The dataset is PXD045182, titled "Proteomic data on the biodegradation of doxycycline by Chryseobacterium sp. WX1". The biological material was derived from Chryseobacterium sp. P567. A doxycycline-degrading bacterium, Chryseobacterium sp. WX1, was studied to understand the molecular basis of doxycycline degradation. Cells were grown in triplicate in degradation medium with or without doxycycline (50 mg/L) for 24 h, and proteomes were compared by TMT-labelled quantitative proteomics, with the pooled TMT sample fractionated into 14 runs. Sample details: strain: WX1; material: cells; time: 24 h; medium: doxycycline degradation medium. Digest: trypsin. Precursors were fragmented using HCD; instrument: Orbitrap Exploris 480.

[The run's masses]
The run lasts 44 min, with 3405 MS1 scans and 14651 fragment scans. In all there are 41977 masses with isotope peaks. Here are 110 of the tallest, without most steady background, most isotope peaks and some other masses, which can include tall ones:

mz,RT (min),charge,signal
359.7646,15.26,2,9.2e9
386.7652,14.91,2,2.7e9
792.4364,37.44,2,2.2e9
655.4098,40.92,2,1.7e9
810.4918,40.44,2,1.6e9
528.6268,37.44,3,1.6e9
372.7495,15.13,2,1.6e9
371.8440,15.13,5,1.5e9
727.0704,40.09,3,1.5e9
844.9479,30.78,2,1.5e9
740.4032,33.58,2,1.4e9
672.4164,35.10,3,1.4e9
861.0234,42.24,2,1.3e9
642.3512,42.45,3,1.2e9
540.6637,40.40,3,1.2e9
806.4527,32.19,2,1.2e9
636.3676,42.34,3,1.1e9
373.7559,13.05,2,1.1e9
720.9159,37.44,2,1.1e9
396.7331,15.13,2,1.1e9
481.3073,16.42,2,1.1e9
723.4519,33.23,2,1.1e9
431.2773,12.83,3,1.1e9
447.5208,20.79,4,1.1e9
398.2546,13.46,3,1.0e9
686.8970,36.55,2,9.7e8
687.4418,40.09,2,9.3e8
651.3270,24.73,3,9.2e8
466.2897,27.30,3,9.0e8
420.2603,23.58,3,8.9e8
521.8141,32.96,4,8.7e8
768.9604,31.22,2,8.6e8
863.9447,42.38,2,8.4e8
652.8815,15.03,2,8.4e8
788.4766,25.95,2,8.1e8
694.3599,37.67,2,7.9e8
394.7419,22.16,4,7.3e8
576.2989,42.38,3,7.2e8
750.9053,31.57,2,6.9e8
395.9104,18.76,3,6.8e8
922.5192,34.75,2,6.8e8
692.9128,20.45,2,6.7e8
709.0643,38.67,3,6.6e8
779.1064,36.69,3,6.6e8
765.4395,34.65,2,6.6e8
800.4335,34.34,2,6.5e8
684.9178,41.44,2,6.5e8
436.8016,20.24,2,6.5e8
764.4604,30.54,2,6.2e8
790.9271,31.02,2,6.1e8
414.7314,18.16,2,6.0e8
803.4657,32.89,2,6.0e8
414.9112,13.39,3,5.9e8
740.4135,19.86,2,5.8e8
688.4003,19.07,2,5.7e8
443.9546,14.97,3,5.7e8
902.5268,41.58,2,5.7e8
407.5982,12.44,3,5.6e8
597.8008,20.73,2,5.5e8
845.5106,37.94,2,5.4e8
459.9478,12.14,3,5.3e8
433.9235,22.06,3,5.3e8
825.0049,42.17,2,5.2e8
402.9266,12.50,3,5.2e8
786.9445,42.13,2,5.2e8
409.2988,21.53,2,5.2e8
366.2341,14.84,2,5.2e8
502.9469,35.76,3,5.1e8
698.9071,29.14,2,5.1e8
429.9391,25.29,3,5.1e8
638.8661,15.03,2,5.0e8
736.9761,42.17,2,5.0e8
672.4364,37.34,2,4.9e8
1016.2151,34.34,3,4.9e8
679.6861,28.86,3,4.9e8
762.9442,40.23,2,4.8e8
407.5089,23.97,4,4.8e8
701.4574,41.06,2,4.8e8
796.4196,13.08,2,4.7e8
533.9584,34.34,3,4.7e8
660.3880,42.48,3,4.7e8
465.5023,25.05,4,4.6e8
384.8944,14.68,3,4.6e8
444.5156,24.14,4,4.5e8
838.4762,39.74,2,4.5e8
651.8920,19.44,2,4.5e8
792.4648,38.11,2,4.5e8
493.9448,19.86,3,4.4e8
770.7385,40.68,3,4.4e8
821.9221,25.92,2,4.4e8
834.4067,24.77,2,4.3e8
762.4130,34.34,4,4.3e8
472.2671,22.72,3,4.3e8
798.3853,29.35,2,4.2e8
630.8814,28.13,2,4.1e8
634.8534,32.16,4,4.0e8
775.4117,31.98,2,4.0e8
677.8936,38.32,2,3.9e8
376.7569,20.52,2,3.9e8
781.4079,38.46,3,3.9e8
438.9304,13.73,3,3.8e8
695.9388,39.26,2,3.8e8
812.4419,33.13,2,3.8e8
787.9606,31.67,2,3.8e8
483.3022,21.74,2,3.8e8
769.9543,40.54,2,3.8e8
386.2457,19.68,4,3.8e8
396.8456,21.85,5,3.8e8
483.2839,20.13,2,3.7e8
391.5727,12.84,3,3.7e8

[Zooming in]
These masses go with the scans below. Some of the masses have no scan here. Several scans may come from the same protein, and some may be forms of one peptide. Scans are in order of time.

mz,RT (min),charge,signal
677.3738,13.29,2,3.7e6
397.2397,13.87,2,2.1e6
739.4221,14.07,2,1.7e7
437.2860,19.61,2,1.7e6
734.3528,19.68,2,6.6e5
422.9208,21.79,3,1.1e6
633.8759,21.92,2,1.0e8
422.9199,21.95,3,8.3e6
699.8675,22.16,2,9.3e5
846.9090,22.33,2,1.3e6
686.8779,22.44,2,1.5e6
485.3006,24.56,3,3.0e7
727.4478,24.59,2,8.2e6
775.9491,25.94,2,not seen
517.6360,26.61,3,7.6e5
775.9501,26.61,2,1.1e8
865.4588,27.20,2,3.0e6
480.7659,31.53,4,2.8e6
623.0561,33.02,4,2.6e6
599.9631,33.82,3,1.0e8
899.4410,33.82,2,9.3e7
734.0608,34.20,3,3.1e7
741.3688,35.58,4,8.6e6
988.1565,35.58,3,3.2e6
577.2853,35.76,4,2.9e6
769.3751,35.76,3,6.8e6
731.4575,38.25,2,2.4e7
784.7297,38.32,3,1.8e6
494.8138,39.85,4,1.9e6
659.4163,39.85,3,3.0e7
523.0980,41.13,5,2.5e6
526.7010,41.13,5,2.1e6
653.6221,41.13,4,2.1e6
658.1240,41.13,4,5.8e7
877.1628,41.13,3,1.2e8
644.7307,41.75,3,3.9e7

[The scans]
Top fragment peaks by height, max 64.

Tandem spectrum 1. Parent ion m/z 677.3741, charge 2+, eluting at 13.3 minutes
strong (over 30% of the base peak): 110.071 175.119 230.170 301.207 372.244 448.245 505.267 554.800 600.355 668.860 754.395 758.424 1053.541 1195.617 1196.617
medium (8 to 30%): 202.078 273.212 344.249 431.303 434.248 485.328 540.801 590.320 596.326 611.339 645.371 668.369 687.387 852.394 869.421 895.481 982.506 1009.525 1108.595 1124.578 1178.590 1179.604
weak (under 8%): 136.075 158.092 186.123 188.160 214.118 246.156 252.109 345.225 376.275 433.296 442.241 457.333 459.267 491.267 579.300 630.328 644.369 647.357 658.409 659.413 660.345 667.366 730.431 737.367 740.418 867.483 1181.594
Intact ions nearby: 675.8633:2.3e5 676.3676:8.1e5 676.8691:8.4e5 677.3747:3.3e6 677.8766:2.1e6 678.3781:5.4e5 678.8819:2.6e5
Ranking:
1. [+229.1629]-AAIDSAHNVAR [confident, 99%]
Source protein: Glycerol-3-phosphate dehydrogenase/oxidase (EU348_12305, A0A411DNH3, Chryseobacterium indologenes)
Explained peaks: Imm-H at 110.071, y1-NH3 at 158.092, y1 at 175.119, NV-CO internal at 186.123, NV internal at 214.118, cleaved tag at 230.170, y2 at 246.156, HN internal at 252.109, a1 at 273.212, b1 at 301.207, a2 at 344.249, y3 at 345.225, b2 at 372.244, y4-NH3 at 442.241, b7++ at 448.245, a3 at 457.333, y4 at 459.267, b3 at 485.328, b8++ at 505.267, b9++ at 554.800, y5-NH3 at 579.300, b10++ at 590.320, y5 at 596.326, b4 at 600.355, y6 at 667.366, parent-H2O++ at 668.369, parent-NH3++ at 668.860, b5 at 687.387, a6 at 730.431, y7-NH3 at 737.367, b6-H2O at 740.418, y7 at 754.395, b6 at 758.424, y8-NH3 at 852.394, a7 at 867.483, y8 at 869.421, b7 at 895.481, y9 at 982.506, b8 at 1009.525, y10 at 1053.541, b9 at 1108.595

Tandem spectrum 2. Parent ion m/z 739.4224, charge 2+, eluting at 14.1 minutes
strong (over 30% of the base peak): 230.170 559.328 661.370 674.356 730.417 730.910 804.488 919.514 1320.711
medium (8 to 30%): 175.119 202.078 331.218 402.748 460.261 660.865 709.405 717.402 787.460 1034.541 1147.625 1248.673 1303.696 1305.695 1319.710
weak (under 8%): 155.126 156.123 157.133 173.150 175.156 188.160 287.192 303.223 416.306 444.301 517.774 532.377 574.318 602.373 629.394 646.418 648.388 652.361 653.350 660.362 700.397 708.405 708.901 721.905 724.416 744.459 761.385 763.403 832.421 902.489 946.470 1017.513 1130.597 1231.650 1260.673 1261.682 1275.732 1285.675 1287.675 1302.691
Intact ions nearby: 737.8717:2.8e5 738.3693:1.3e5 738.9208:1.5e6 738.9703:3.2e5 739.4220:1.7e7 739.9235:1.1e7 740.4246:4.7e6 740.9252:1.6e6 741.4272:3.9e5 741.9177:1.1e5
Ranking:
1. [+229.1629]-TLDDSANK[+229.1629]R [confident, 99%]
Source protein: Adenylosuccinate lyase (EU348_03110, A0A411DIM8, Chryseobacterium indologenes)
Explained peaks: y1 at 175.119, cleaved tag at 230.170, a1 at 303.223, b1 at 331.218, y5++ at 402.748, a2 at 416.306, b2 at 444.301, y6++ at 460.261, y7++ at 517.774, y2 at 532.377, b3 at 559.328, y8++ at 574.318, y3-NH3 at 629.394, y3 at 646.418, b8++ at 652.361, b4 at 674.356, parent-H2O++ at 730.417, parent-NH3++ at 730.910, b5 at 761.385, y5-NH3 at 787.460, y5 at 804.488, b6 at 832.421, y6-NH3 at 902.489, y6 at 919.514, b7 at 946.470, y7-NH3 at 1017.513, y7 at 1034.541, y8-NH3 at 1130.597, y8 at 1147.625

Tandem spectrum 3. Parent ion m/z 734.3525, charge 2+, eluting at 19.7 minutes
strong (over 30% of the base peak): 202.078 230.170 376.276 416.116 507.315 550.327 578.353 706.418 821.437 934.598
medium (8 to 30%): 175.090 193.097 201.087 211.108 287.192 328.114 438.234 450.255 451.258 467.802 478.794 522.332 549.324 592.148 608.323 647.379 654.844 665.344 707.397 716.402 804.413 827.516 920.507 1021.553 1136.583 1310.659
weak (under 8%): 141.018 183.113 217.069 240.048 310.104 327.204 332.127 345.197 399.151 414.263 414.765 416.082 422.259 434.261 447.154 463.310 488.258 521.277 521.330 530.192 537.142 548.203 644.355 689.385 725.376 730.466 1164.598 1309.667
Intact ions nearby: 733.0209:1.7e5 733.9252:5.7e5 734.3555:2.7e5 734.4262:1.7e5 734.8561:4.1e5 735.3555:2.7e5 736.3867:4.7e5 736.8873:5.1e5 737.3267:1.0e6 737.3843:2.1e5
Ranking:
1. MAEDTVNEAMK[+229.1629] [confident, 99%]
Source protein: Glycerol-3-phosphate dehydrogenase/oxidase (EU348_12305, A0A411DNH3, Chryseobacterium indologenes)
Explained peaks: a2 at 175.090, cleaved tag at 230.170, b3 at 332.127, y1 at 376.276, b4 at 447.154, y2 at 507.315, b5-H2O at 530.192, b5 at 548.203, y3 at 578.353, y4-H2O at 689.385, y4 at 707.397, y5-NH3 at 804.413, y5 at 821.437, y6 at 920.507, y7 at 1021.553, y8 at 1136.583

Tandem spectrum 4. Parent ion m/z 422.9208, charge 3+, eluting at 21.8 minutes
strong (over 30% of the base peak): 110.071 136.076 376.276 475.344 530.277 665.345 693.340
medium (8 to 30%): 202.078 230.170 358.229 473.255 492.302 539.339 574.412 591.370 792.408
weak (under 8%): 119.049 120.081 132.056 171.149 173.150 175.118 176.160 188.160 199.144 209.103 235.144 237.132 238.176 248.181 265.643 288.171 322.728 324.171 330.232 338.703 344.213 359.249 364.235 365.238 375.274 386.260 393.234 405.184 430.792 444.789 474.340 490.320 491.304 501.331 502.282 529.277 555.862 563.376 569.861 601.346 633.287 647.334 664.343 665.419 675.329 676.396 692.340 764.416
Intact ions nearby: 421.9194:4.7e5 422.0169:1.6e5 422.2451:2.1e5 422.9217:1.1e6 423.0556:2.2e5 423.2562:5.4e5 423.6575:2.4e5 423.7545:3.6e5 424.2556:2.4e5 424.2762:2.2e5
Ranking:
1. [+229.1629]-QDGYVVK[+229.1629] [confident, 99%]
Source protein: Bulb-type lectin domain-containing protein (EU348_09975, A0A411DMD8, Chryseobacterium indologenes)
Explained peaks: Imm-Y at 136.076, VV-CO internal at 171.149, VV internal at 199.144, cleaved tag at 230.170, y2++ at 238.176, a1 at 330.232, b1 at 358.229, y1-NH3 at 359.249, y1 at 376.276, b2 at 473.255, y2 at 475.344, a3 at 502.282, b3 at 530.277, y3 at 574.412, a4 at 665.345, b4-H2O at 675.329, b4 at 693.340, a5 at 764.416, b5 at 792.408

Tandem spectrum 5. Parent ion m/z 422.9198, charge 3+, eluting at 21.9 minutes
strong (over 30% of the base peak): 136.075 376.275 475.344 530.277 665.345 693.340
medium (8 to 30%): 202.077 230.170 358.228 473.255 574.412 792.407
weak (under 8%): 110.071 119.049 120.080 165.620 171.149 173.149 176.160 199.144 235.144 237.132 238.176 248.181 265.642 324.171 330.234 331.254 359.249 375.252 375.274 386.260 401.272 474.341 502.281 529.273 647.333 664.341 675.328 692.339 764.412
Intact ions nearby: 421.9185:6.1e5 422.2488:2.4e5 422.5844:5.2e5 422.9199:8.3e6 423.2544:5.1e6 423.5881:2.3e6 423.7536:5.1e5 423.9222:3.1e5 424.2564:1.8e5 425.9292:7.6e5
Same precursor as scan 4 and at about the same time. Recurring here: that scan's b2, b3, b4, b5, y1, y2, y2++ and y3.
Ranking:
1. [+229.1629]-QDGYVVK[+229.1629] [confident, 99%]
Source protein: Bulb-type lectin domain-containing protein (EU348_09975, A0A411DMD8, Chryseobacterium indologenes)
Explained peaks: Imm-Y at 136.075, VV-CO internal at 171.149, VV internal at 199.144, cleaved tag at 230.170, y2++ at 238.176, a1 at 330.234, b1 at 358.228, y1-NH3 at 359.249, y1 at 376.275, b2 at 473.255, y2 at 475.344, a3 at 502.281, b3 at 530.277, y3 at 574.412, a4 at 665.345, b4-H2O at 675.328, b4 at 693.340, a5 at 764.412, b5 at 792.407

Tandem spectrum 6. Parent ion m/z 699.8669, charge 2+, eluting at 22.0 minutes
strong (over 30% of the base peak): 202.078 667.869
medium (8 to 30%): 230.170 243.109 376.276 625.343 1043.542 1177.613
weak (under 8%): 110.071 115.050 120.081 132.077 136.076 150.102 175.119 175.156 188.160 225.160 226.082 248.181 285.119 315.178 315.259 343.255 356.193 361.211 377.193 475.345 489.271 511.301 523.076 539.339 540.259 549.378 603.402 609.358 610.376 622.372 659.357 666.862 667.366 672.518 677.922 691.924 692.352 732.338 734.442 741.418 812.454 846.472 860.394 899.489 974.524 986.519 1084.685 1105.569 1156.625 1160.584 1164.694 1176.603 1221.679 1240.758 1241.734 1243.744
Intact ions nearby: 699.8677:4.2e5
Ranking:
1. NQIGSSAMAYK[+229.1629] [confident, 99%]
Source protein: Adenylosuccinate lyase (EU348_03110, A0A411DIM8, Chryseobacterium indologenes)
Explained peaks: Imm-Y at 136.076, b2-NH3 at 226.082, cleaved tag at 230.170, b2 at 243.109, b3 at 356.193, y1 at 376.276, y2 at 539.339, y3 at 610.376, y4 at 741.418, y5 at 812.454, b9 at 860.394, y6 at 899.489, y7 at 986.519, y8 at 1043.542, y9 at 1156.625

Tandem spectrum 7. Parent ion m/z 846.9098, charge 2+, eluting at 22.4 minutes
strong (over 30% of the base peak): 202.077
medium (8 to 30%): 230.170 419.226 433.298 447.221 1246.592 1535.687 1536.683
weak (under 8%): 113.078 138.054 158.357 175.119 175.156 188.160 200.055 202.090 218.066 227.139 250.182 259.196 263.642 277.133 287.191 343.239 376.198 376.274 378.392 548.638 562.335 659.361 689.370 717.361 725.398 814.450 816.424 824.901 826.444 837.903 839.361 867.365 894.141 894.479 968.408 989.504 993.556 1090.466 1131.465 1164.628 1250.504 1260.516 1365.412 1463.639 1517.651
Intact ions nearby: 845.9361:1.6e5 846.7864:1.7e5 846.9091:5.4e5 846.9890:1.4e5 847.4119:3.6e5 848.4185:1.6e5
Ranking:
1. [+229.1629]-GC[+57.0215]PC[+57.0215]YTYEGK[+229.1629] [confident, 99%]
Source protein: YdhG-like domain-containing protein (EU348_08120, A0A411DLA0, Chryseobacterium indologenes)
Explained peaks: cleaved tag at 230.170, a1 at 259.196, b1 at 287.191, y1 at 376.274, a2 at 419.226, y2 at 433.298, b2 at 447.221, y3 at 562.335, y4 at 725.398, y5 at 826.444, parent-H2O++ at 837.903, b5 at 867.365, b6 at 968.408, y6 at 989.504, b7 at 1131.465, y8 at 1246.592, b8 at 1260.516

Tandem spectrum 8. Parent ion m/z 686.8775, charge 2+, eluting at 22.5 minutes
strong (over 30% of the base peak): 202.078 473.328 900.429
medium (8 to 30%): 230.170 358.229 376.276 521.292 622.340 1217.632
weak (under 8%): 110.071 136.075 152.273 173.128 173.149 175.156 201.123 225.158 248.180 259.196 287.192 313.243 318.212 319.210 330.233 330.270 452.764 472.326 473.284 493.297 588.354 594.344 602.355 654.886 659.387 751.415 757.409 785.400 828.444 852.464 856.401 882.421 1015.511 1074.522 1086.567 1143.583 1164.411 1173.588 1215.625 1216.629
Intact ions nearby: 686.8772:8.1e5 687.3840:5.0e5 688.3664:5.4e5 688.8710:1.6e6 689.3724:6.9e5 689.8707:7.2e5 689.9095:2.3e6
Ranking:
1. [+229.1629]-GAYTYDPK[+229.1629] [confident, 99%]
Source protein: DUF2911 domain-containing protein (EU348_07165, A0A411DKR6, Chryseobacterium indologenes)
Explained peaks: Imm-Y at 136.075, cleaved tag at 230.170, a1 at 259.196, b1 at 287.192, a2 at 330.233, b2 at 358.229, y1 at 376.276, y2 at 473.328, a3 at 493.297, b3 at 521.292, y3 at 588.354, a4 at 594.344, b4 at 622.340, y4 at 751.415, a5 at 757.409, b5 at 785.400, y5 at 852.464, b6-H2O at 882.421, b6 at 900.429, y7 at 1086.567

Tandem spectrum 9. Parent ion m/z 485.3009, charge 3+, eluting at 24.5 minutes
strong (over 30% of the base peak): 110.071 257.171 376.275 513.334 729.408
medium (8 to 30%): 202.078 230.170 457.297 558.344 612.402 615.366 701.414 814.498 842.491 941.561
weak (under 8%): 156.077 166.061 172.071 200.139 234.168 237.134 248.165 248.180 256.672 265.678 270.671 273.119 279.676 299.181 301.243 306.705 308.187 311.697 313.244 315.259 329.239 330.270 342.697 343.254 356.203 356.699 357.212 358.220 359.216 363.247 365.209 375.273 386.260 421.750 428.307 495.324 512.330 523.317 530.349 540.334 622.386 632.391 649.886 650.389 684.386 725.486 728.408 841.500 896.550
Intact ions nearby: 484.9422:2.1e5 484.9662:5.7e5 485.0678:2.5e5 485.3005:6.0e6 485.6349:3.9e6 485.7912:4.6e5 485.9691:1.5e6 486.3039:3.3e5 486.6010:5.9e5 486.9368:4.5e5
Ranking:
1. [+229.1629]-LNTGNIVHK[+229.1629] [confident, 99%]
Source protein: TonB-dependent siderophore receptor (EU348_19685, A0A411DSC4, Chryseobacterium indologenes)
Explained peaks: Imm-H at 110.071, GN internal at 172.071, cleaved tag at 230.170, VH internal at 237.134, y2++ at 257.171, NTG internal at 273.119, y3++ at 306.705, a1 at 315.259, b1 at 343.254, y4++ at 363.247, y1 at 376.275, b2 at 457.297, y2-H2O at 495.324, y2 at 513.334, a3 at 530.349, b3-H2O at 540.334, b3 at 558.344, y3 at 612.402, b4 at 615.366, a5 at 701.414, y4 at 725.486, b5 at 729.408, a6 at 814.498, b6 at 842.491, y6 at 896.550, b7 at 941.561

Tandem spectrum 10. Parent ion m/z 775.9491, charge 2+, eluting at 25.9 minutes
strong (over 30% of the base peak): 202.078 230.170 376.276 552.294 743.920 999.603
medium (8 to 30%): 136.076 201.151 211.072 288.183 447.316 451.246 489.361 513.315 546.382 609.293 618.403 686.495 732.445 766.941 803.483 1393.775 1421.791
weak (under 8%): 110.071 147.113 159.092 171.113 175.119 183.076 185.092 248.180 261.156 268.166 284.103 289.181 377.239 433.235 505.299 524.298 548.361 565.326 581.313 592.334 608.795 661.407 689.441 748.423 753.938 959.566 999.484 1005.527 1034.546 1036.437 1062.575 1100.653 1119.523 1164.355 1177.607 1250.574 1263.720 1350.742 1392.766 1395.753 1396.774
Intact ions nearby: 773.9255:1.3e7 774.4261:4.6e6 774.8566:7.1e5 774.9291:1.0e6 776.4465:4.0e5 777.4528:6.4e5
Ranking:
1. [+229.1629]-FQSPVNTTAK[+229.1629] [probable, 90%]
Source protein: TlpA family protein disulfide reductase (EU348_20220, A0A411DSN1, Chryseobacterium indologenes)
Explained peaks: cleaved tag at 230.170, y1 at 376.276, b1 at 377.239, y2 at 447.316, b2 at 505.299, y3 at 548.361, b3 at 592.334, parent-H2O++ at 766.941, y7 at 959.566

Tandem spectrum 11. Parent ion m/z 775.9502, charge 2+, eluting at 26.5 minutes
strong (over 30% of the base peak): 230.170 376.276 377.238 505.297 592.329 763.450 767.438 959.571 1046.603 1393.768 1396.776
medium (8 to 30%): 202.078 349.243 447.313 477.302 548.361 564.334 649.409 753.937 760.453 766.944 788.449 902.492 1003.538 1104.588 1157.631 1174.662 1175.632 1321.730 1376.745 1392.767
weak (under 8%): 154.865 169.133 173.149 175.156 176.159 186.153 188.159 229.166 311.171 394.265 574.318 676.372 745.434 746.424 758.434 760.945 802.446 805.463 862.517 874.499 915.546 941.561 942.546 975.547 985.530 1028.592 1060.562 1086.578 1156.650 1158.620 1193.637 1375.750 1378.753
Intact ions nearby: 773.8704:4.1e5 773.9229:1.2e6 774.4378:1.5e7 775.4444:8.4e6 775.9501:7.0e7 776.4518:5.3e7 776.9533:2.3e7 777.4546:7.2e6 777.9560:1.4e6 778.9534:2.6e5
Same precursor as scan 10. The peaks in common include that scan's b1, b2, b3, y1, y2, y3 and y7.
Ranking:
1. [+229.1629]-FQSPVNTTAK[+229.1629] [confident, 99%]
Source protein: TlpA family protein disulfide reductase (EU348_20220, A0A411DSN1, Chryseobacterium indologenes)
Explained peaks: cleaved tag at 230.170, PVN internal at 311.171, a1 at 349.243, y1 at 376.276, b1 at 377.238, y2 at 447.313, a2 at 477.302, b2 at 505.297, y3 at 548.361, a3 at 564.334, b3-H2O at 574.318, b3 at 592.329, y4 at 649.409, y5-H2O at 745.434, y5-NH3 at 746.424, a5 at 760.453, y5 at 763.450, parent-H2O++ at 766.944, parent-NH3++ at 767.438, b5 at 788.449, y6 at 862.517, a6 at 874.499, b6 at 902.492, y7-H2O at 941.561, y7-NH3 at 942.546, y7 at 959.571, a7 at 975.547, b7-H2O at 985.530, b7 at 1003.538, y8-H2O at 1028.592, y8 at 1046.603, b8-H2O at 1086.578, b8 at 1104.588, y9-H2O at 1156.650, y9 at 1174.662, b9 at 1175.632

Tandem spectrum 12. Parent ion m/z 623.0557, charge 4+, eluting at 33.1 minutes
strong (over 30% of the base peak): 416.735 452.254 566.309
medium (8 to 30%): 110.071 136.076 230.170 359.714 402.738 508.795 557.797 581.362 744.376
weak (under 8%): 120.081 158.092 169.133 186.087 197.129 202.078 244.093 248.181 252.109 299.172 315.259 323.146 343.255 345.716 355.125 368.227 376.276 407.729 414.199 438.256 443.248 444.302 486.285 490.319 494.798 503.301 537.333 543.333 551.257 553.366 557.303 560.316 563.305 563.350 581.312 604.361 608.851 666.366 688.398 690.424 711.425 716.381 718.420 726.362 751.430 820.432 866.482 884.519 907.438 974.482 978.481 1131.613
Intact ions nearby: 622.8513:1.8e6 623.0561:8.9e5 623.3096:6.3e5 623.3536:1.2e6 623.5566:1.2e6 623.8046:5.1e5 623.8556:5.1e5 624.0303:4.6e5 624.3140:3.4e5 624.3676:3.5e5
Ranking:
1. [+229.1629]-YTSYYAQDQIEM[+15.9949]FNNK[+229.1629] [confident, 99%]
Source protein: TonB-dependent siderophore receptor (EU348_19685, A0A411DSC4, Chryseobacterium indologenes)
Explained peaks: Imm-F at 120.081, Imm-Y at 136.076, cleaved tag at 230.170, y1 at 376.276, y2 at 490.319, b3-H2O at 563.305, b3 at 581.312, y3 at 604.361, a4 at 716.381, b4-H2O at 726.362, b4 at 744.376, y4 at 751.430, b5 at 907.438, b6 at 978.481

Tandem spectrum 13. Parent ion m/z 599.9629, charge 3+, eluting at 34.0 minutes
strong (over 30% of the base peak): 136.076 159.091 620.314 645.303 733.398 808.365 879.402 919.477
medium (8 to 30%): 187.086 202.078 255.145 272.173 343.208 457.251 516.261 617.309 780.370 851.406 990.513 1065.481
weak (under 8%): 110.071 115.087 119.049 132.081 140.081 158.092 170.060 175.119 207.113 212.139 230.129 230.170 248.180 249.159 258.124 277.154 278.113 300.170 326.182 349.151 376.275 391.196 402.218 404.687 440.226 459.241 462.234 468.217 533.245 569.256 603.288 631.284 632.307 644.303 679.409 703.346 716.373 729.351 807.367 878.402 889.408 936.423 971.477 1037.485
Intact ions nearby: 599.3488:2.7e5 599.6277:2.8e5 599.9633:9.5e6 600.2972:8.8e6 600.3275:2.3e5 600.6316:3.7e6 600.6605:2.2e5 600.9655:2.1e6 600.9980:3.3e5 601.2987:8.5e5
Ranking:
1. [+229.1629]-GDGGEYAWIYNAPR [confident, 99%]
Source protein: TonB-dependent siderophore receptor (EU348_19685, A0A411DSC4, Chryseobacterium indologenes)
Explained peaks: Imm-Y at 136.076, y1-NH3 at 158.092, Imm-W at 159.091, y1 at 175.119, AW-CO internal at 230.129, cleaved tag at 230.170, IY-CO internal at 249.159, y2-NH3 at 255.145, AW internal at 258.124, y2 at 272.173, IY internal at 277.154, YN internal at 278.113, WI internal at 300.170, y3-NH3 at 326.182, y3 at 343.208, YNA internal at 349.151, IYN internal at 391.196, b2 at 402.218, y4-NH3 at 440.226, y4 at 457.251, b3 at 459.241, IYNA internal at 462.234, b4 at 516.261, y5-NH3 at 603.288, a5 at 617.309, y5 at 620.314, b5 at 645.303, y6-NH3 at 716.373, y6 at 733.398, a6 at 780.370, b6 at 808.365, a7 at 851.406, b7 at 879.402, y7 at 919.477, y8 at 990.513, a8 at 1037.485, b8 at 1065.481

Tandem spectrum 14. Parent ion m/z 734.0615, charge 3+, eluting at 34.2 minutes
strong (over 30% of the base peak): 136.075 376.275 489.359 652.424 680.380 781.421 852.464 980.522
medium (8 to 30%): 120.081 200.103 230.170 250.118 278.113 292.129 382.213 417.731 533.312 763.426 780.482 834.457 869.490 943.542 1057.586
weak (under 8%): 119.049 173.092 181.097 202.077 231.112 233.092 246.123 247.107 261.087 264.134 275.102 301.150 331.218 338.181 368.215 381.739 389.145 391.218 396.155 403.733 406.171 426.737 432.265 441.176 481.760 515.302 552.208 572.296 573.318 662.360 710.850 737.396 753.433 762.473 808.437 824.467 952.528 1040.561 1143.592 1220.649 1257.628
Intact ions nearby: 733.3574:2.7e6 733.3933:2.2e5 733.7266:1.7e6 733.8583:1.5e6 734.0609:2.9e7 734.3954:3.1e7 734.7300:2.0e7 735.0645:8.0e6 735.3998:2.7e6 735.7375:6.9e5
Ranking:
1. [+229.1629]-TTTFTAQYNYQYLK[+229.1629] [confident, 99%]
Source protein: TonB-dependent siderophore receptor (EU348_19685, A0A411DSC4, Chryseobacterium indologenes)
Explained peaks: Imm-F at 120.081, Imm-Y at 136.075, TA internal at 173.092, AQ internal at 200.103, cleaved tag at 230.170, YN-CO internal at 250.118, QY-CO internal at 264.134, YN internal at 278.113, QY internal at 292.129, TAQ internal at 301.150, b1 at 331.218, y1 at 376.275, QYN internal at 406.171, b2 at 432.265, YNY internal at 441.176, y2 at 489.359, b3-H2O at 515.302, b3 at 533.312, y3 at 652.424, b4 at 680.380, a5 at 753.433, y4-H2O at 762.473, y4 at 780.482, b5 at 781.421, a6 at 824.467, b6-H2O at 834.457, b6 at 852.464, y5 at 943.542, a7 at 952.528, b7 at 980.522, y6-NH3 at 1040.561, y6 at 1057.586, b8 at 1143.592, y7 at 1220.649, b9 at 1257.628

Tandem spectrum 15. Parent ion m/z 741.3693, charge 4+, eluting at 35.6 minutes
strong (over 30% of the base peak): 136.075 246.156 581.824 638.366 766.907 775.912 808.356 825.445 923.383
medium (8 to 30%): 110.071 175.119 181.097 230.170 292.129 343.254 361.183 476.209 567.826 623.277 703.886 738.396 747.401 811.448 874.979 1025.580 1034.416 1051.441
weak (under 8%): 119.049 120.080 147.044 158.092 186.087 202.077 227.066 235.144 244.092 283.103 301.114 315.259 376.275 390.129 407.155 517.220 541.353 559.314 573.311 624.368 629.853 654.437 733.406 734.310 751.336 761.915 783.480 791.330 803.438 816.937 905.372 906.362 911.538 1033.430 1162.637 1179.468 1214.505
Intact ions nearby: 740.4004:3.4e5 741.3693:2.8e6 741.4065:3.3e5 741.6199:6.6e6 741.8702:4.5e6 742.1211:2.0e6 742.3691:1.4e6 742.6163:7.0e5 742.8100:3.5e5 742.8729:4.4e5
Ranking:
1. [+229.1629]-LPTIEQNHLMSGVVYQDGQFDDAR [confident, 99%]
Source protein: Glycerol-3-phosphate dehydrogenase/oxidase (EU348_12305, A0A411DNH3, Chryseobacterium indologenes)
Explained peaks: Imm-H at 110.071, Imm-F at 120.080, Imm-Y at 136.075, y1-NH3 at 158.092, y1 at 175.119, y3++ at 181.097, GQ internal at 186.087, cleaved tag at 230.170, QD internal at 244.092, y2 at 246.156, YQ internal at 292.129, QDG internal at 301.114, a1 at 315.259, b1 at 343.254, y3 at 361.183, YQD internal at 407.155, y4 at 476.209, y9-H2O++ at 517.220, b3 at 541.353, b8-NH3++ at 573.311, b8++ at 581.824, y5 at 623.277, b9-NH3++ at 629.853, b9++ at 638.366, b4 at 654.437, b10++ at 703.886, y6-NH3 at 734.310, b11-H2O++ at 738.396, b11++ at 747.401, y6 at 751.336, b12-H2O++ at 766.907, b12++ at 775.912, b5 at 783.480, y7-NH3 at 791.330, y7 at 808.356, b13-NH3++ at 816.937, b13++ at 825.445, b14++ at 874.979, y8-H2O at 905.372, y8-NH3 at 906.362, b6 at 911.538, y8 at 923.383, b7 at 1025.580, y9-H2O at 1033.430, y9-NH3 at 1034.416, y9 at 1051.441, b8 at 1162.637, y10 at 1214.505

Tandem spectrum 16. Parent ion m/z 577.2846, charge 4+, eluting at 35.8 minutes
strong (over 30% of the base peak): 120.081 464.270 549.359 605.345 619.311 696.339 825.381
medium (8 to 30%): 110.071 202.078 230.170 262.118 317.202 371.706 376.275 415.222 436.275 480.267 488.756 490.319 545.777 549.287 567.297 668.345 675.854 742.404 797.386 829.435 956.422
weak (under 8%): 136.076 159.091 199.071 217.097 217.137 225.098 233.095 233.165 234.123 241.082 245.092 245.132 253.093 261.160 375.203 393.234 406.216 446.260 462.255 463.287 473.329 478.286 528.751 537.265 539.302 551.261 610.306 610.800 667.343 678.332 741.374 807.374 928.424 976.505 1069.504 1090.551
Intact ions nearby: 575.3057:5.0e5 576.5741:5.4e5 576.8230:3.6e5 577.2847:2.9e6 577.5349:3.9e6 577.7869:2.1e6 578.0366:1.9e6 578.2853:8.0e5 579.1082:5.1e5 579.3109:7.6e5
Ranking:
1. [+229.1629]-YSSEEMLFNFSHN[+0.9840]NK[+229.1629] [confident, 98%]
Source protein: Adenylosuccinate lyase (EU348_03110, A0A411DIM8, Chryseobacterium indologenes)
Explained peaks: Imm-H at 110.071, Imm-F at 120.081, Imm-Y at 136.076, ML-CO internal at 217.137, SH internal at 225.098, cleaved tag at 230.170, LF-CO internal at 233.165, FN-CO internal at 234.123, ML internal at 245.132, HN[+0.9840] internal at 253.093, LF internal at 261.160, FN internal at 262.118, y4++ at 371.706, LFN internal at 375.203, y1 at 376.275, b1 at 393.234, y5-H2O++ at 406.216, y5++ at 415.222, b2-H2O at 462.255, b2 at 480.267, y6++ at 488.756, y2 at 490.319, y7-NH3++ at 537.265, a3 at 539.302, y7++ at 545.777, b3-H2O at 549.287, b3 at 567.297, y3 at 605.345, y8-H2O++ at 610.306, y8-NH3++ at 610.800, y8++ at 619.311, y9-NH3++ at 667.343, a4 at 668.345, y9++ at 675.854, b4-H2O at 678.332, b4 at 696.339, y10++ at 741.374, y4 at 742.404, y11-NH3++ at 797.386, b5-H2O at 807.374, b5 at 825.381, y5 at 829.435, a6 at 928.424, b6 at 956.422, y6 at 976.505, b7 at 1069.504, y7 at 1090.551

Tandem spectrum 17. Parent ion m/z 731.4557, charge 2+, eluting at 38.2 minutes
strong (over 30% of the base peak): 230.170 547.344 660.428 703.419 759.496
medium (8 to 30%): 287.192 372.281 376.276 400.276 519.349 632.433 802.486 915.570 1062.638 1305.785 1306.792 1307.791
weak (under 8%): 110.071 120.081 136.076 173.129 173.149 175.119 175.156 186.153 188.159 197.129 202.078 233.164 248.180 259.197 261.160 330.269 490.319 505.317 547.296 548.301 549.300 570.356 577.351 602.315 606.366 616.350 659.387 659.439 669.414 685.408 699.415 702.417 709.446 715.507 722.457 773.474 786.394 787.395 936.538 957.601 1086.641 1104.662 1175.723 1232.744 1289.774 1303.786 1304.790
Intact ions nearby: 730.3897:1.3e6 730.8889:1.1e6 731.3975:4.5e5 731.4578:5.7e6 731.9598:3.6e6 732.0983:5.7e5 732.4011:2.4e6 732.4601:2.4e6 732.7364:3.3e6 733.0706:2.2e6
Ranking:
1. [+229.1629]-GLFIVPTEK[+229.1629] [confident, 99%]
Source protein: DUF2911 domain-containing protein (EU348_07165, A0A411DKR6, Chryseobacterium indologenes)
Explained peaks: Imm-F at 120.081, VP internal at 197.129, cleaved tag at 230.170, LF-CO internal at 233.164, a1 at 259.197, LF internal at 261.160, b1 at 287.192, a2 at 372.281, y1 at 376.276, b2 at 400.276, y2 at 505.317, a3 at 519.349, b3 at 547.344, y3 at 606.366, a4 at 632.433, b4 at 660.428, y4-H2O at 685.408, y4 at 703.419, parent-H2O++ at 722.457, b5 at 759.496, y5 at 802.486, y6 at 915.570, b7 at 957.601, y7 at 1062.638, b8 at 1086.641, y8 at 1175.723

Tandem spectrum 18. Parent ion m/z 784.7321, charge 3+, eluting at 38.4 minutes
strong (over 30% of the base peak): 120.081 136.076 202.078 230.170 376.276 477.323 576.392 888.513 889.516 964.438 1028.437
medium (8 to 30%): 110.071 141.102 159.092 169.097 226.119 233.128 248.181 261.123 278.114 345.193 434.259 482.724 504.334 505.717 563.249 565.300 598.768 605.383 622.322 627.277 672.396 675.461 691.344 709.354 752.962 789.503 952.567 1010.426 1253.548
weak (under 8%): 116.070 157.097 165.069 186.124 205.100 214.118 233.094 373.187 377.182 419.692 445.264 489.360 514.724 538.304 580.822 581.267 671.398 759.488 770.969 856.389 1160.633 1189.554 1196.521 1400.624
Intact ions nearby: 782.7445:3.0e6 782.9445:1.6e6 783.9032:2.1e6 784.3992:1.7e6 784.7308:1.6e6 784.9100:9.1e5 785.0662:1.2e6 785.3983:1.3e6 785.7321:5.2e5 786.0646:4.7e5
Ranking:
1. [+229.1629]-GFMGSM[+15.9949]GDPAGFYNVVTK[+229.1629] [confident, 99%]
Source protein: TonB-dependent siderophore receptor (EU348_19685, A0A411DSC4, Chryseobacterium indologenes)
Explained peaks: Imm-F at 120.081, Imm-Y at 136.076, PA-CO internal at 141.102, PA internal at 169.097, NV-CO internal at 186.124, NV internal at 214.118, PAG internal at 226.119, cleaved tag at 230.170, YN internal at 278.114, PAGF internal at 373.187, y1 at 376.276, YNV internal at 377.182, b2 at 434.259, y2 at 477.323, b3 at 565.300, y3 at 576.392, b4 at 622.322, y4 at 675.461, b5-H2O at 691.344, b5 at 709.354, y5 at 789.503, b6 at 856.389, y6 at 952.567, b8-CH4SO at 964.438, b8-H2O at 1010.426, b8 at 1028.437, b11-CH4SO at 1189.554, b10 at 1196.521, b11 at 1253.548, b12 at 1400.624

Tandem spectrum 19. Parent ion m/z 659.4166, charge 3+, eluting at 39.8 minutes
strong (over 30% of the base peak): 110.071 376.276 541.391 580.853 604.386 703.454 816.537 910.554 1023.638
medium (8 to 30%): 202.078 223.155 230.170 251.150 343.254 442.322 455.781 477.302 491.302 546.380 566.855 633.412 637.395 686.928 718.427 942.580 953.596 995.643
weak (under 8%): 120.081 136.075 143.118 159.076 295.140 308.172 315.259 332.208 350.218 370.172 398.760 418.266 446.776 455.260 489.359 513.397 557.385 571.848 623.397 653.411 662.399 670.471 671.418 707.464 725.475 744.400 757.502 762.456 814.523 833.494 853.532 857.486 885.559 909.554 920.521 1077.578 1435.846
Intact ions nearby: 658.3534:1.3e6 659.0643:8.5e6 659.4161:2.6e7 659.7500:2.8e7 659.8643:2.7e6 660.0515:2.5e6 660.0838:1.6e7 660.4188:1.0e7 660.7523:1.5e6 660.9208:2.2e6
Ranking:
1. [+229.1629]-LVVPSQGIHLVLDK[+229.1629] [confident, 99%]
Source protein: Glycerol-3-phosphate dehydrogenase/oxidase (EU348_12305, A0A411DNH3, Chryseobacterium indologenes)
Explained peaks: Imm-H at 110.071, IH-CO internal at 223.155, cleaved tag at 230.170, IH internal at 251.150, GIH internal at 308.172, a1 at 315.259, b1 at 343.254, HLV internal at 350.218, PSQG internal at 370.172, y1 at 376.276, b2 at 442.322, y6++ at 477.302, y2 at 491.302, a3 at 513.397, b3 at 541.391, b9-H2O++ at 571.848, b9++ at 580.853, y3 at 604.386, b10++ at 637.395, parent-H2O+++ at 653.411, b11++ at 686.928, y4 at 703.454, b5-H2O at 707.464, y11++ at 718.427, b5 at 725.475, y5 at 816.537, b6 at 853.532, b7 at 910.554, y6 at 953.596, a8 at 995.643, b8 at 1023.638, y11 at 1435.846

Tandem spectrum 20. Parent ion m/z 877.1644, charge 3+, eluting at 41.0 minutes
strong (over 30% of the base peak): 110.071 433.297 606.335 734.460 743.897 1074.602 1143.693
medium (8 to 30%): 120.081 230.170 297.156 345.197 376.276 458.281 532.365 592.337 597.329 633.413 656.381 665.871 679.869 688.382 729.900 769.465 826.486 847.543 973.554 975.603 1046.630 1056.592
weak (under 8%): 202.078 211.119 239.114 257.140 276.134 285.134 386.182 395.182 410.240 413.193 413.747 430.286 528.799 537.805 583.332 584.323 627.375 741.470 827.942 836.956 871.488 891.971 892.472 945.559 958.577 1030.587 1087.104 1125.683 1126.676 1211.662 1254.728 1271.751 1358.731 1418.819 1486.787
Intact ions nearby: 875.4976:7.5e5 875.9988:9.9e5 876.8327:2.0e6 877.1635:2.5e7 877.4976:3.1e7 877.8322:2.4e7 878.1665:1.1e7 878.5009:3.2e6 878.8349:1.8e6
Ranking:
1. [+229.1629]-DLPTLGFTHFQPAQLTTVGK[+229.1629] [confident, 99%]
Source protein: Adenylosuccinate lyase (EU348_03110, A0A411DIM8, Chryseobacterium indologenes)
Explained peaks: Imm-H at 110.071, Imm-F at 120.081, TH-CO internal at 211.119, cleaved tag at 230.170, TH internal at 239.114, HF-CO internal at 257.140, FQ internal at 276.134, HF internal at 285.134, QPA internal at 297.156, b1 at 345.197, y1 at 376.276, FTH internal at 386.182, PAQL internal at 410.240, HFQ internal at 413.193, a2 at 430.286, y2 at 433.297, b2 at 458.281, y3 at 532.365, b9-H2O++ at 597.329, b9++ at 606.335, y10-H2O++ at 627.375, y4 at 633.413, b4 at 656.381, b10++ at 679.869, y5 at 734.460, a5 at 741.470, b11++ at 743.897, b5 at 769.465, b6 at 826.486, b13++ at 827.942, y6 at 847.543, parent-NH3+++ at 871.488, b14++ at 891.971, b14++ isotope at 892.472, a7 at 945.559, y7-NH3 at 958.577, b7 at 973.554, y7 at 975.603, y8 at 1046.630, b8-H2O at 1056.592, b8 at 1074.602, y9-H2O at 1125.683, y9-NH3 at 1126.676, y9 at 1143.693, b9 at 1211.662, y10-NH3 at 1254.728, y10 at 1271.751, b10 at 1358.731, y11 at 1418.819, b11 at 1486.787

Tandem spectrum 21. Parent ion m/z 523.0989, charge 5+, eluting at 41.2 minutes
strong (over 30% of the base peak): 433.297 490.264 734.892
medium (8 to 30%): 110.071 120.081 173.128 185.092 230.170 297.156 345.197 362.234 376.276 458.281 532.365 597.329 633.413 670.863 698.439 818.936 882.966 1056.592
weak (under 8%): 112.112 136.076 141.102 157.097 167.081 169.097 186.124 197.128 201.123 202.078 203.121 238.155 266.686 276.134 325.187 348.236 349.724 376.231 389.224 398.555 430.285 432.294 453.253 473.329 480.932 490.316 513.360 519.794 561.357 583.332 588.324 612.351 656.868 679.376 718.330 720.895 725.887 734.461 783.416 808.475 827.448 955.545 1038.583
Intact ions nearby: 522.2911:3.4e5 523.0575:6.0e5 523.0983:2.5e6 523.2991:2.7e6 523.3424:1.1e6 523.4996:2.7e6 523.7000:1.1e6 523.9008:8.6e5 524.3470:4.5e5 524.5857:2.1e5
Against scan 20, this peptide measures about 18.01 Da lighter. Recurring here: that scan's b1, b2, y1, y2, y3, y4 and y5. Shifted by that mass, divided by the ion's charge: scan 20's b6 to 808.475, b7 to 955.545, b8 to 1056.592, b9++ to 597.329, b10++ to 670.863.
Ranking:
1. [+229.1629]-DLPT[-18.0106]LGFTHFQPAQLTTVGK[+229.1629] [probable, 85%]
Source protein: Adenylosuccinate lyase (EU348_03110, A0A411DIM8, Chryseobacterium indologenes)
Explained peaks: Imm-H at 110.071, Imm-F at 120.081, PA-CO internal at 141.102, VG internal at 157.097, PA internal at 169.097, TV-CO internal at 173.128, T[-18.0106]L internal at 197.128, TV internal at 201.123, cleaved tag at 230.170, y3++ at 266.686, FQ internal at 276.134, QPA internal at 297.156, b1 at 345.197, y1 at 376.276, a2 at 430.285, y2 at 433.297, b2 at 458.281, y3 at 532.365, b9-H2O++ at 588.324, b9++ at 597.329, y4 at 633.413, b10++ at 670.863, b11-H2O++ at 725.887, y5 at 734.461, b11++ at 734.892, b12++ at 783.416, b6 at 808.475, b13++ at 818.936, b14++ at 882.966, b7 at 955.545, b8-H2O at 1038.583, b8 at 1056.592

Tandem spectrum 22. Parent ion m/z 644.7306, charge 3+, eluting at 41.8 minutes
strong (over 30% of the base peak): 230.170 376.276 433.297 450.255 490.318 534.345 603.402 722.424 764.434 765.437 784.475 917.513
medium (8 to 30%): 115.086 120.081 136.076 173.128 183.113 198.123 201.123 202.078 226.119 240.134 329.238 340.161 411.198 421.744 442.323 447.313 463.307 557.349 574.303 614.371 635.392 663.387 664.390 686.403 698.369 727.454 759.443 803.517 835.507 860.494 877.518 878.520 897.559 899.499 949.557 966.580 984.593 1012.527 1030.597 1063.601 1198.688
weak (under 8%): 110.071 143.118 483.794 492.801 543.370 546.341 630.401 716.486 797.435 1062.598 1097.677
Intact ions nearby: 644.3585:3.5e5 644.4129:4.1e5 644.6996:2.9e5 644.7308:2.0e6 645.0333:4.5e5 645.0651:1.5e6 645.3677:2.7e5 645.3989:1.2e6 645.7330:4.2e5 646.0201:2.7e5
Ranking:
1. [+229.1629]-VITSETGLVSIIGGK[+229.1629] [confident, 99%]
Source protein: Glycerol-3-phosphate dehydrogenase/oxidase (EU348_12305, A0A411DNH3, Chryseobacterium indologenes)
Explained peaks: cleaved tag at 230.170, b1 at 329.238, y1 at 376.276, y2 at 433.297, b2 at 442.323, y3 at 490.318, b3 at 543.370, y4 at 603.402, b4 at 630.401, y12-H2O++ at 686.403, y5 at 716.486, b5 at 759.443, y6 at 803.517, b6 at 860.494, b7-H2O at 899.499, b7 at 917.513, b8 at 1030.597, b10-H2O at 1198.688

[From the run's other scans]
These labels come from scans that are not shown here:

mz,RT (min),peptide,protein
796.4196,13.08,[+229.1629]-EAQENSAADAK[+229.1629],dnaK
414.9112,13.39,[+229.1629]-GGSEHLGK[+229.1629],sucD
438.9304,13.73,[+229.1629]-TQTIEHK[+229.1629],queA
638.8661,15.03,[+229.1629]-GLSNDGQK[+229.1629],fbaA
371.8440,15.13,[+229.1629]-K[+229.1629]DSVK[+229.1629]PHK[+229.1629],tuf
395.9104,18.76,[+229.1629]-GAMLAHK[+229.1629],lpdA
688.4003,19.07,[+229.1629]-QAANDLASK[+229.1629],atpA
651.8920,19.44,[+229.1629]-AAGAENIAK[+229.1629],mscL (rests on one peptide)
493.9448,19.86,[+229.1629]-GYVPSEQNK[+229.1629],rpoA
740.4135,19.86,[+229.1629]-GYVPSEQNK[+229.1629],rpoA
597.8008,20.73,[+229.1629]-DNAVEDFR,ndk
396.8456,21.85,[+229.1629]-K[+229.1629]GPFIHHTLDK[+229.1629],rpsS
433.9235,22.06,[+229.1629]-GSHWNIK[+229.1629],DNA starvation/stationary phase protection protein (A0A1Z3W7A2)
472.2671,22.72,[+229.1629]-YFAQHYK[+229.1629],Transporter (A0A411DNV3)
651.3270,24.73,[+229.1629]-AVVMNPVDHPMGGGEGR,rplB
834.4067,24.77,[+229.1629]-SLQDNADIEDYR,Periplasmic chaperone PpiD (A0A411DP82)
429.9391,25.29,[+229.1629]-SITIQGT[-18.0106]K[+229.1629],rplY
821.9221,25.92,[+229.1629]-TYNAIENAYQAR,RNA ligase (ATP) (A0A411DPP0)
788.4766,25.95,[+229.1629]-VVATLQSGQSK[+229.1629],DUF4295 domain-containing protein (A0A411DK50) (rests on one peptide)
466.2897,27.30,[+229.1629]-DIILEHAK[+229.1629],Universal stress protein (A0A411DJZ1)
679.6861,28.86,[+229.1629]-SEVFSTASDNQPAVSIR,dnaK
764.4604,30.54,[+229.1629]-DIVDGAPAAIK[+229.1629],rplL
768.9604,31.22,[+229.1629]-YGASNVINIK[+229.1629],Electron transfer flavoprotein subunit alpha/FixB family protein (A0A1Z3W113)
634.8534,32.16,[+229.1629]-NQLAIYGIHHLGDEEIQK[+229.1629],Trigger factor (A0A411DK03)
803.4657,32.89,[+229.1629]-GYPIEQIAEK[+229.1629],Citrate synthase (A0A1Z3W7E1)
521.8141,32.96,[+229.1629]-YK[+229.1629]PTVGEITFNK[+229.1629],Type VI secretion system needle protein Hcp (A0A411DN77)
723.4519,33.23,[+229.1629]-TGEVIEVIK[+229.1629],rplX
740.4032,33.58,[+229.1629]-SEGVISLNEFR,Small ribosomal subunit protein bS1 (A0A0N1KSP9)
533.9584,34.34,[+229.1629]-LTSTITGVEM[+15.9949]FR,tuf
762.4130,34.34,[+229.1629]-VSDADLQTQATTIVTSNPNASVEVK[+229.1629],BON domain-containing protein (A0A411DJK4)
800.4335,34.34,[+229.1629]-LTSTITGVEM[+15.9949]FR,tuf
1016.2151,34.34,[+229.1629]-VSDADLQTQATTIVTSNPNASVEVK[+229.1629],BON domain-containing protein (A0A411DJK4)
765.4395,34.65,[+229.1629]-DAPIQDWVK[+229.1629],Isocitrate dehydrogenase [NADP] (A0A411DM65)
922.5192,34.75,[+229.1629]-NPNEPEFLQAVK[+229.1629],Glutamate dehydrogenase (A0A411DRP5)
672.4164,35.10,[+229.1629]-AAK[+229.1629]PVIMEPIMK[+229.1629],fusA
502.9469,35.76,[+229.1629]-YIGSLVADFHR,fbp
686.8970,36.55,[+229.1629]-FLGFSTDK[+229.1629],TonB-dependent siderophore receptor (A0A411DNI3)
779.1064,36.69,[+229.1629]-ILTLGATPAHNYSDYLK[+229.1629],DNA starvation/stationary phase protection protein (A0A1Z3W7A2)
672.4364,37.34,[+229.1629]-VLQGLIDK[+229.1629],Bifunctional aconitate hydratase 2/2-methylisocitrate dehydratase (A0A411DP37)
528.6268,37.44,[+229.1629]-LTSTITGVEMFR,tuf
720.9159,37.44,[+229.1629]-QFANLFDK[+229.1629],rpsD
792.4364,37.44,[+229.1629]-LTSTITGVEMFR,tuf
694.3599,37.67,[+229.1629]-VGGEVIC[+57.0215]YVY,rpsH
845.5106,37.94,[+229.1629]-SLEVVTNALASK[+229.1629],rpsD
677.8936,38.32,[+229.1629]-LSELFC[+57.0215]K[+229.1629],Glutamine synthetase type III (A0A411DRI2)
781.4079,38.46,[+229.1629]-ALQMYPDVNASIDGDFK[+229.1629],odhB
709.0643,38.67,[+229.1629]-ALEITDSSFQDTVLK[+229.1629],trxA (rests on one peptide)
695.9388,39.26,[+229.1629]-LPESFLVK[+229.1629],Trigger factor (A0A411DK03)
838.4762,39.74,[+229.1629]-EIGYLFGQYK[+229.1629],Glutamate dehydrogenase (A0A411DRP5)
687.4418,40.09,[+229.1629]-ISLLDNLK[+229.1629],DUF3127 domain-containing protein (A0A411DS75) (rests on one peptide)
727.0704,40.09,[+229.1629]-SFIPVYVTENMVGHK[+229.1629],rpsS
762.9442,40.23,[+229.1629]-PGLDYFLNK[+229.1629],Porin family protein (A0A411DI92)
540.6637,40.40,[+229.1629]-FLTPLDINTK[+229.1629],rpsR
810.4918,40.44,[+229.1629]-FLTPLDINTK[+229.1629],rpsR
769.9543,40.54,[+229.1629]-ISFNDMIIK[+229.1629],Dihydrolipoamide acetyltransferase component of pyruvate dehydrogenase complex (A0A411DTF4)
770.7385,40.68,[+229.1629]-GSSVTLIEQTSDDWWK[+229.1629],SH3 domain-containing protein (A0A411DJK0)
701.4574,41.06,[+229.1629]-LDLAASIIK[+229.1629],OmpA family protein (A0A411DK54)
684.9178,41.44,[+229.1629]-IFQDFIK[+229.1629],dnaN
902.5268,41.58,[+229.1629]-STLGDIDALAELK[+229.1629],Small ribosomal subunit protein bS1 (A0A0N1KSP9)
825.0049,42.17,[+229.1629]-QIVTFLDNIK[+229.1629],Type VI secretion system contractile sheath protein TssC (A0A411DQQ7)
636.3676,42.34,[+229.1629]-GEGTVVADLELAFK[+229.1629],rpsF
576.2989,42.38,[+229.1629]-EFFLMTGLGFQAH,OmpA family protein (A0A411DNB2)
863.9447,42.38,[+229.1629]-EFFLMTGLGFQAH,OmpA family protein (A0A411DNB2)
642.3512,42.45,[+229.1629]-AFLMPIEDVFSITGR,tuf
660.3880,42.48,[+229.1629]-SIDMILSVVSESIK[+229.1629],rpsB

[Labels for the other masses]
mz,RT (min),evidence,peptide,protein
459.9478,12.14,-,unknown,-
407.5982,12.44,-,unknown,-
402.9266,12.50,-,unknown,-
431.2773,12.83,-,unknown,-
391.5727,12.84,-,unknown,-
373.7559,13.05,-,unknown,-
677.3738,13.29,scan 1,[+229.1629]-AAIDSAHNVAR,Glycerol-3-phosphate dehydrogenase/oxidase (A0A411DNH3)
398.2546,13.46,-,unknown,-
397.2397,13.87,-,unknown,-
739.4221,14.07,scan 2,[+229.1629]-TLDDSANK[+229.1629]R,Adenylosuccinate lyase (A0A411DIM8)
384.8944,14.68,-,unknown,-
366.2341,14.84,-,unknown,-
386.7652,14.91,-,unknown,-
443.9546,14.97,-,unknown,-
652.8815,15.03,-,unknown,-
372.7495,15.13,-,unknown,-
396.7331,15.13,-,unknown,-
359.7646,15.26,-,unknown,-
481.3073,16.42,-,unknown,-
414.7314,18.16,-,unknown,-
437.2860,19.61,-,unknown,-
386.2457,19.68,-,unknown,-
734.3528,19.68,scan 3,MAEDTVNEAMK[+229.1629],Glycerol-3-phosphate dehydrogenase/oxidase (A0A411DNH3)
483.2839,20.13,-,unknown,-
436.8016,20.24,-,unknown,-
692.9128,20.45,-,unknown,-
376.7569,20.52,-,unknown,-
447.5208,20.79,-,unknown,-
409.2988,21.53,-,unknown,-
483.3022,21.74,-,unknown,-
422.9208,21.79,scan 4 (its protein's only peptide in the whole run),[+229.1629]-QDGYVVK[+229.1629],Bulb-type lectin domain-containing protein (A0A411DMD8) (rests on one peptide)
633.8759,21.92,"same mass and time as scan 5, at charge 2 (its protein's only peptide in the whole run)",[+229.1629]-QDGYVVK[+229.1629],Bulb-type lectin domain-containing protein (A0A411DMD8) (rests on one peptide)
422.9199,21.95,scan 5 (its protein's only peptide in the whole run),[+229.1629]-QDGYVVK[+229.1629],Bulb-type lectin domain-containing protein (A0A411DMD8) (rests on one peptide)
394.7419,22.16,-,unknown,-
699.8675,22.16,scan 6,NQIGSSAMAYK[+229.1629],Adenylosuccinate lyase (A0A411DIM8)
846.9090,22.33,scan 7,[+229.1629]-GC[+57.0215]PC[+57.0215]YTYEGK[+229.1629],YdhG-like domain-containing protein (A0A411DLA0)
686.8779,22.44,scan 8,[+229.1629]-GAYTYDPK[+229.1629],DUF2911 domain-containing protein (A0A411DKR6)
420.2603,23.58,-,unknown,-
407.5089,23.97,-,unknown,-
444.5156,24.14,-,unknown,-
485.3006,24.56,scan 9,[+229.1629]-LNTGNIVHK[+229.1629],TonB-dependent siderophore receptor (A0A411DSC4)
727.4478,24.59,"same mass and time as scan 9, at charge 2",[+229.1629]-LNTGNIVHK[+229.1629],TonB-dependent siderophore receptor (A0A411DSC4)
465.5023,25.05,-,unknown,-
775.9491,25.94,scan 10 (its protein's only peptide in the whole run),[+229.1629]-FQSPVNTTAK[+229.1629],TlpA family protein disulfide reductase (A0A411DSN1) (rests on one peptide)
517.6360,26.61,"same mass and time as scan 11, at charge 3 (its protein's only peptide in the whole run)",[+229.1629]-FQSPVNTTAK[+229.1629],TlpA family protein disulfide reductase (A0A411DSN1) (rests on one peptide)
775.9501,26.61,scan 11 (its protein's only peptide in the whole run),[+229.1629]-FQSPVNTTAK[+229.1629],TlpA family protein disulfide reductase (A0A411DSN1) (rests on one peptide)
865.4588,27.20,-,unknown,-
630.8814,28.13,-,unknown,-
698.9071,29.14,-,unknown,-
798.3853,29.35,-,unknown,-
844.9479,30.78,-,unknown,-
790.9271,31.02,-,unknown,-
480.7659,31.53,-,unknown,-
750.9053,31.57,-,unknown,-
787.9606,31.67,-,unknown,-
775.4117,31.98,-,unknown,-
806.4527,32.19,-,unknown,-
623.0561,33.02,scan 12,[+229.1629]-YTSYYAQDQIEM[+15.9949]FNNK[+229.1629],TonB-dependent siderophore receptor (A0A411DSC4)
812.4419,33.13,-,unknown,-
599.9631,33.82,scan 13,[+229.1629]-GDGGEYAWIYNAPR,TonB-dependent siderophore receptor (A0A411DSC4)
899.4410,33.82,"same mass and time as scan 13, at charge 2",[+229.1629]-GDGGEYAWIYNAPR,TonB-dependent siderophore receptor (A0A411DSC4)
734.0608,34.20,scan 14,[+229.1629]-TTTFTAQYNYQYLK[+229.1629],TonB-dependent siderophore receptor (A0A411DSC4)
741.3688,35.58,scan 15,[+229.1629]-LPTIEQNHLMSGVVYQDGQFDDAR,Glycerol-3-phosphate dehydrogenase/oxidase (A0A411DNH3)
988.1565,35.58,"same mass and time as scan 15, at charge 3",[+229.1629]-LPTIEQNHLMSGVVYQDGQFDDAR,Glycerol-3-phosphate dehydrogenase/oxidase (A0A411DNH3)
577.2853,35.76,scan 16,[+229.1629]-YSSEEMLFNFSHN[+0.9840]NK[+229.1629],Adenylosuccinate lyase (A0A411DIM8)
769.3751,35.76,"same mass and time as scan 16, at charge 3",[+229.1629]-YSSEEMLFNFSHN[+0.9840]NK[+229.1629],Adenylosuccinate lyase (A0A411DIM8)
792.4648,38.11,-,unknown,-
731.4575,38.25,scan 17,[+229.1629]-GLFIVPTEK[+229.1629],DUF2911 domain-containing protein (A0A411DKR6)
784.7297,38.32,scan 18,[+229.1629]-GFMGSM[+15.9949]GDPAGFYNVVTK[+229.1629],TonB-dependent siderophore receptor (A0A411DSC4)
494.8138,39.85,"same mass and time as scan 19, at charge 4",[+229.1629]-LVVPSQGIHLVLDK[+229.1629],Glycerol-3-phosphate dehydrogenase/oxidase (A0A411DNH3)
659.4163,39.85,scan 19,[+229.1629]-LVVPSQGIHLVLDK[+229.1629],Glycerol-3-phosphate dehydrogenase/oxidase (A0A411DNH3)
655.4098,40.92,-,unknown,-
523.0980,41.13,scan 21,[+229.1629]-DLPT[-18.0106]LGFTHFQPAQLTTVGK[+229.1629],Adenylosuccinate lyase (A0A411DIM8)
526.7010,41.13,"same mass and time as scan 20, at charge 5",[+229.1629]-DLPTLGFTHFQPAQLTTVGK[+229.1629],Adenylosuccinate lyase (A0A411DIM8)
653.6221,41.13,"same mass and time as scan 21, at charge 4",[+229.1629]-DLPT[-18.0106]LGFTHFQPAQLTTVGK[+229.1629],Adenylosuccinate lyase (A0A411DIM8)
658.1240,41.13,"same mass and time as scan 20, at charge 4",[+229.1629]-DLPTLGFTHFQPAQLTTVGK[+229.1629],Adenylosuccinate lyase (A0A411DIM8)
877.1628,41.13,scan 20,[+229.1629]-DLPTLGFTHFQPAQLTTVGK[+229.1629],Adenylosuccinate lyase (A0A411DIM8)
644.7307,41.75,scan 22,[+229.1629]-VITSETGLVSIIGGK[+229.1629],Glycerol-3-phosphate dehydrogenase/oxidase (A0A411DNH3)
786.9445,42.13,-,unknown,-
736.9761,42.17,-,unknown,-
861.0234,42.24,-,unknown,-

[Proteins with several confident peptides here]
- Scans 1, 3, 15, 19 and 22: 5 peptides of Glycerol-3-phosphate dehydrogenase/oxidase (EU348_12305, A0A411DNH3, Chryseobacterium indologenes). These scans cover residues 143-166, 242-255, 356-370, 377-387 and 482-492 of its 532 residues.
- Scans 2, 6, 16, 20 and 21: 4 peptides of Adenylosuccinate lyase (EU348_03110, A0A411DIM8, Chryseobacterium indologenes). These scans cover residues 12-26, 142-161, 276-286 and 321-329 of its 475 residues.
- Scans 8 and 17: 2 peptides of DUF2911 domain-containing protein (EU348_07165, A0A411DKR6, Chryseobacterium indologenes). These scans cover residues 95-103 and 117-124 of its 200 residues.
- Scans 9, 12, 13, 14 and 18: 5 peptides of TonB-dependent siderophore receptor (EU348_19685, A0A411DSC4, Chryseobacterium indologenes). These scans cover residues 145-162, 234-247, 351-359, 421-436 and 695-708 of its 718 residues.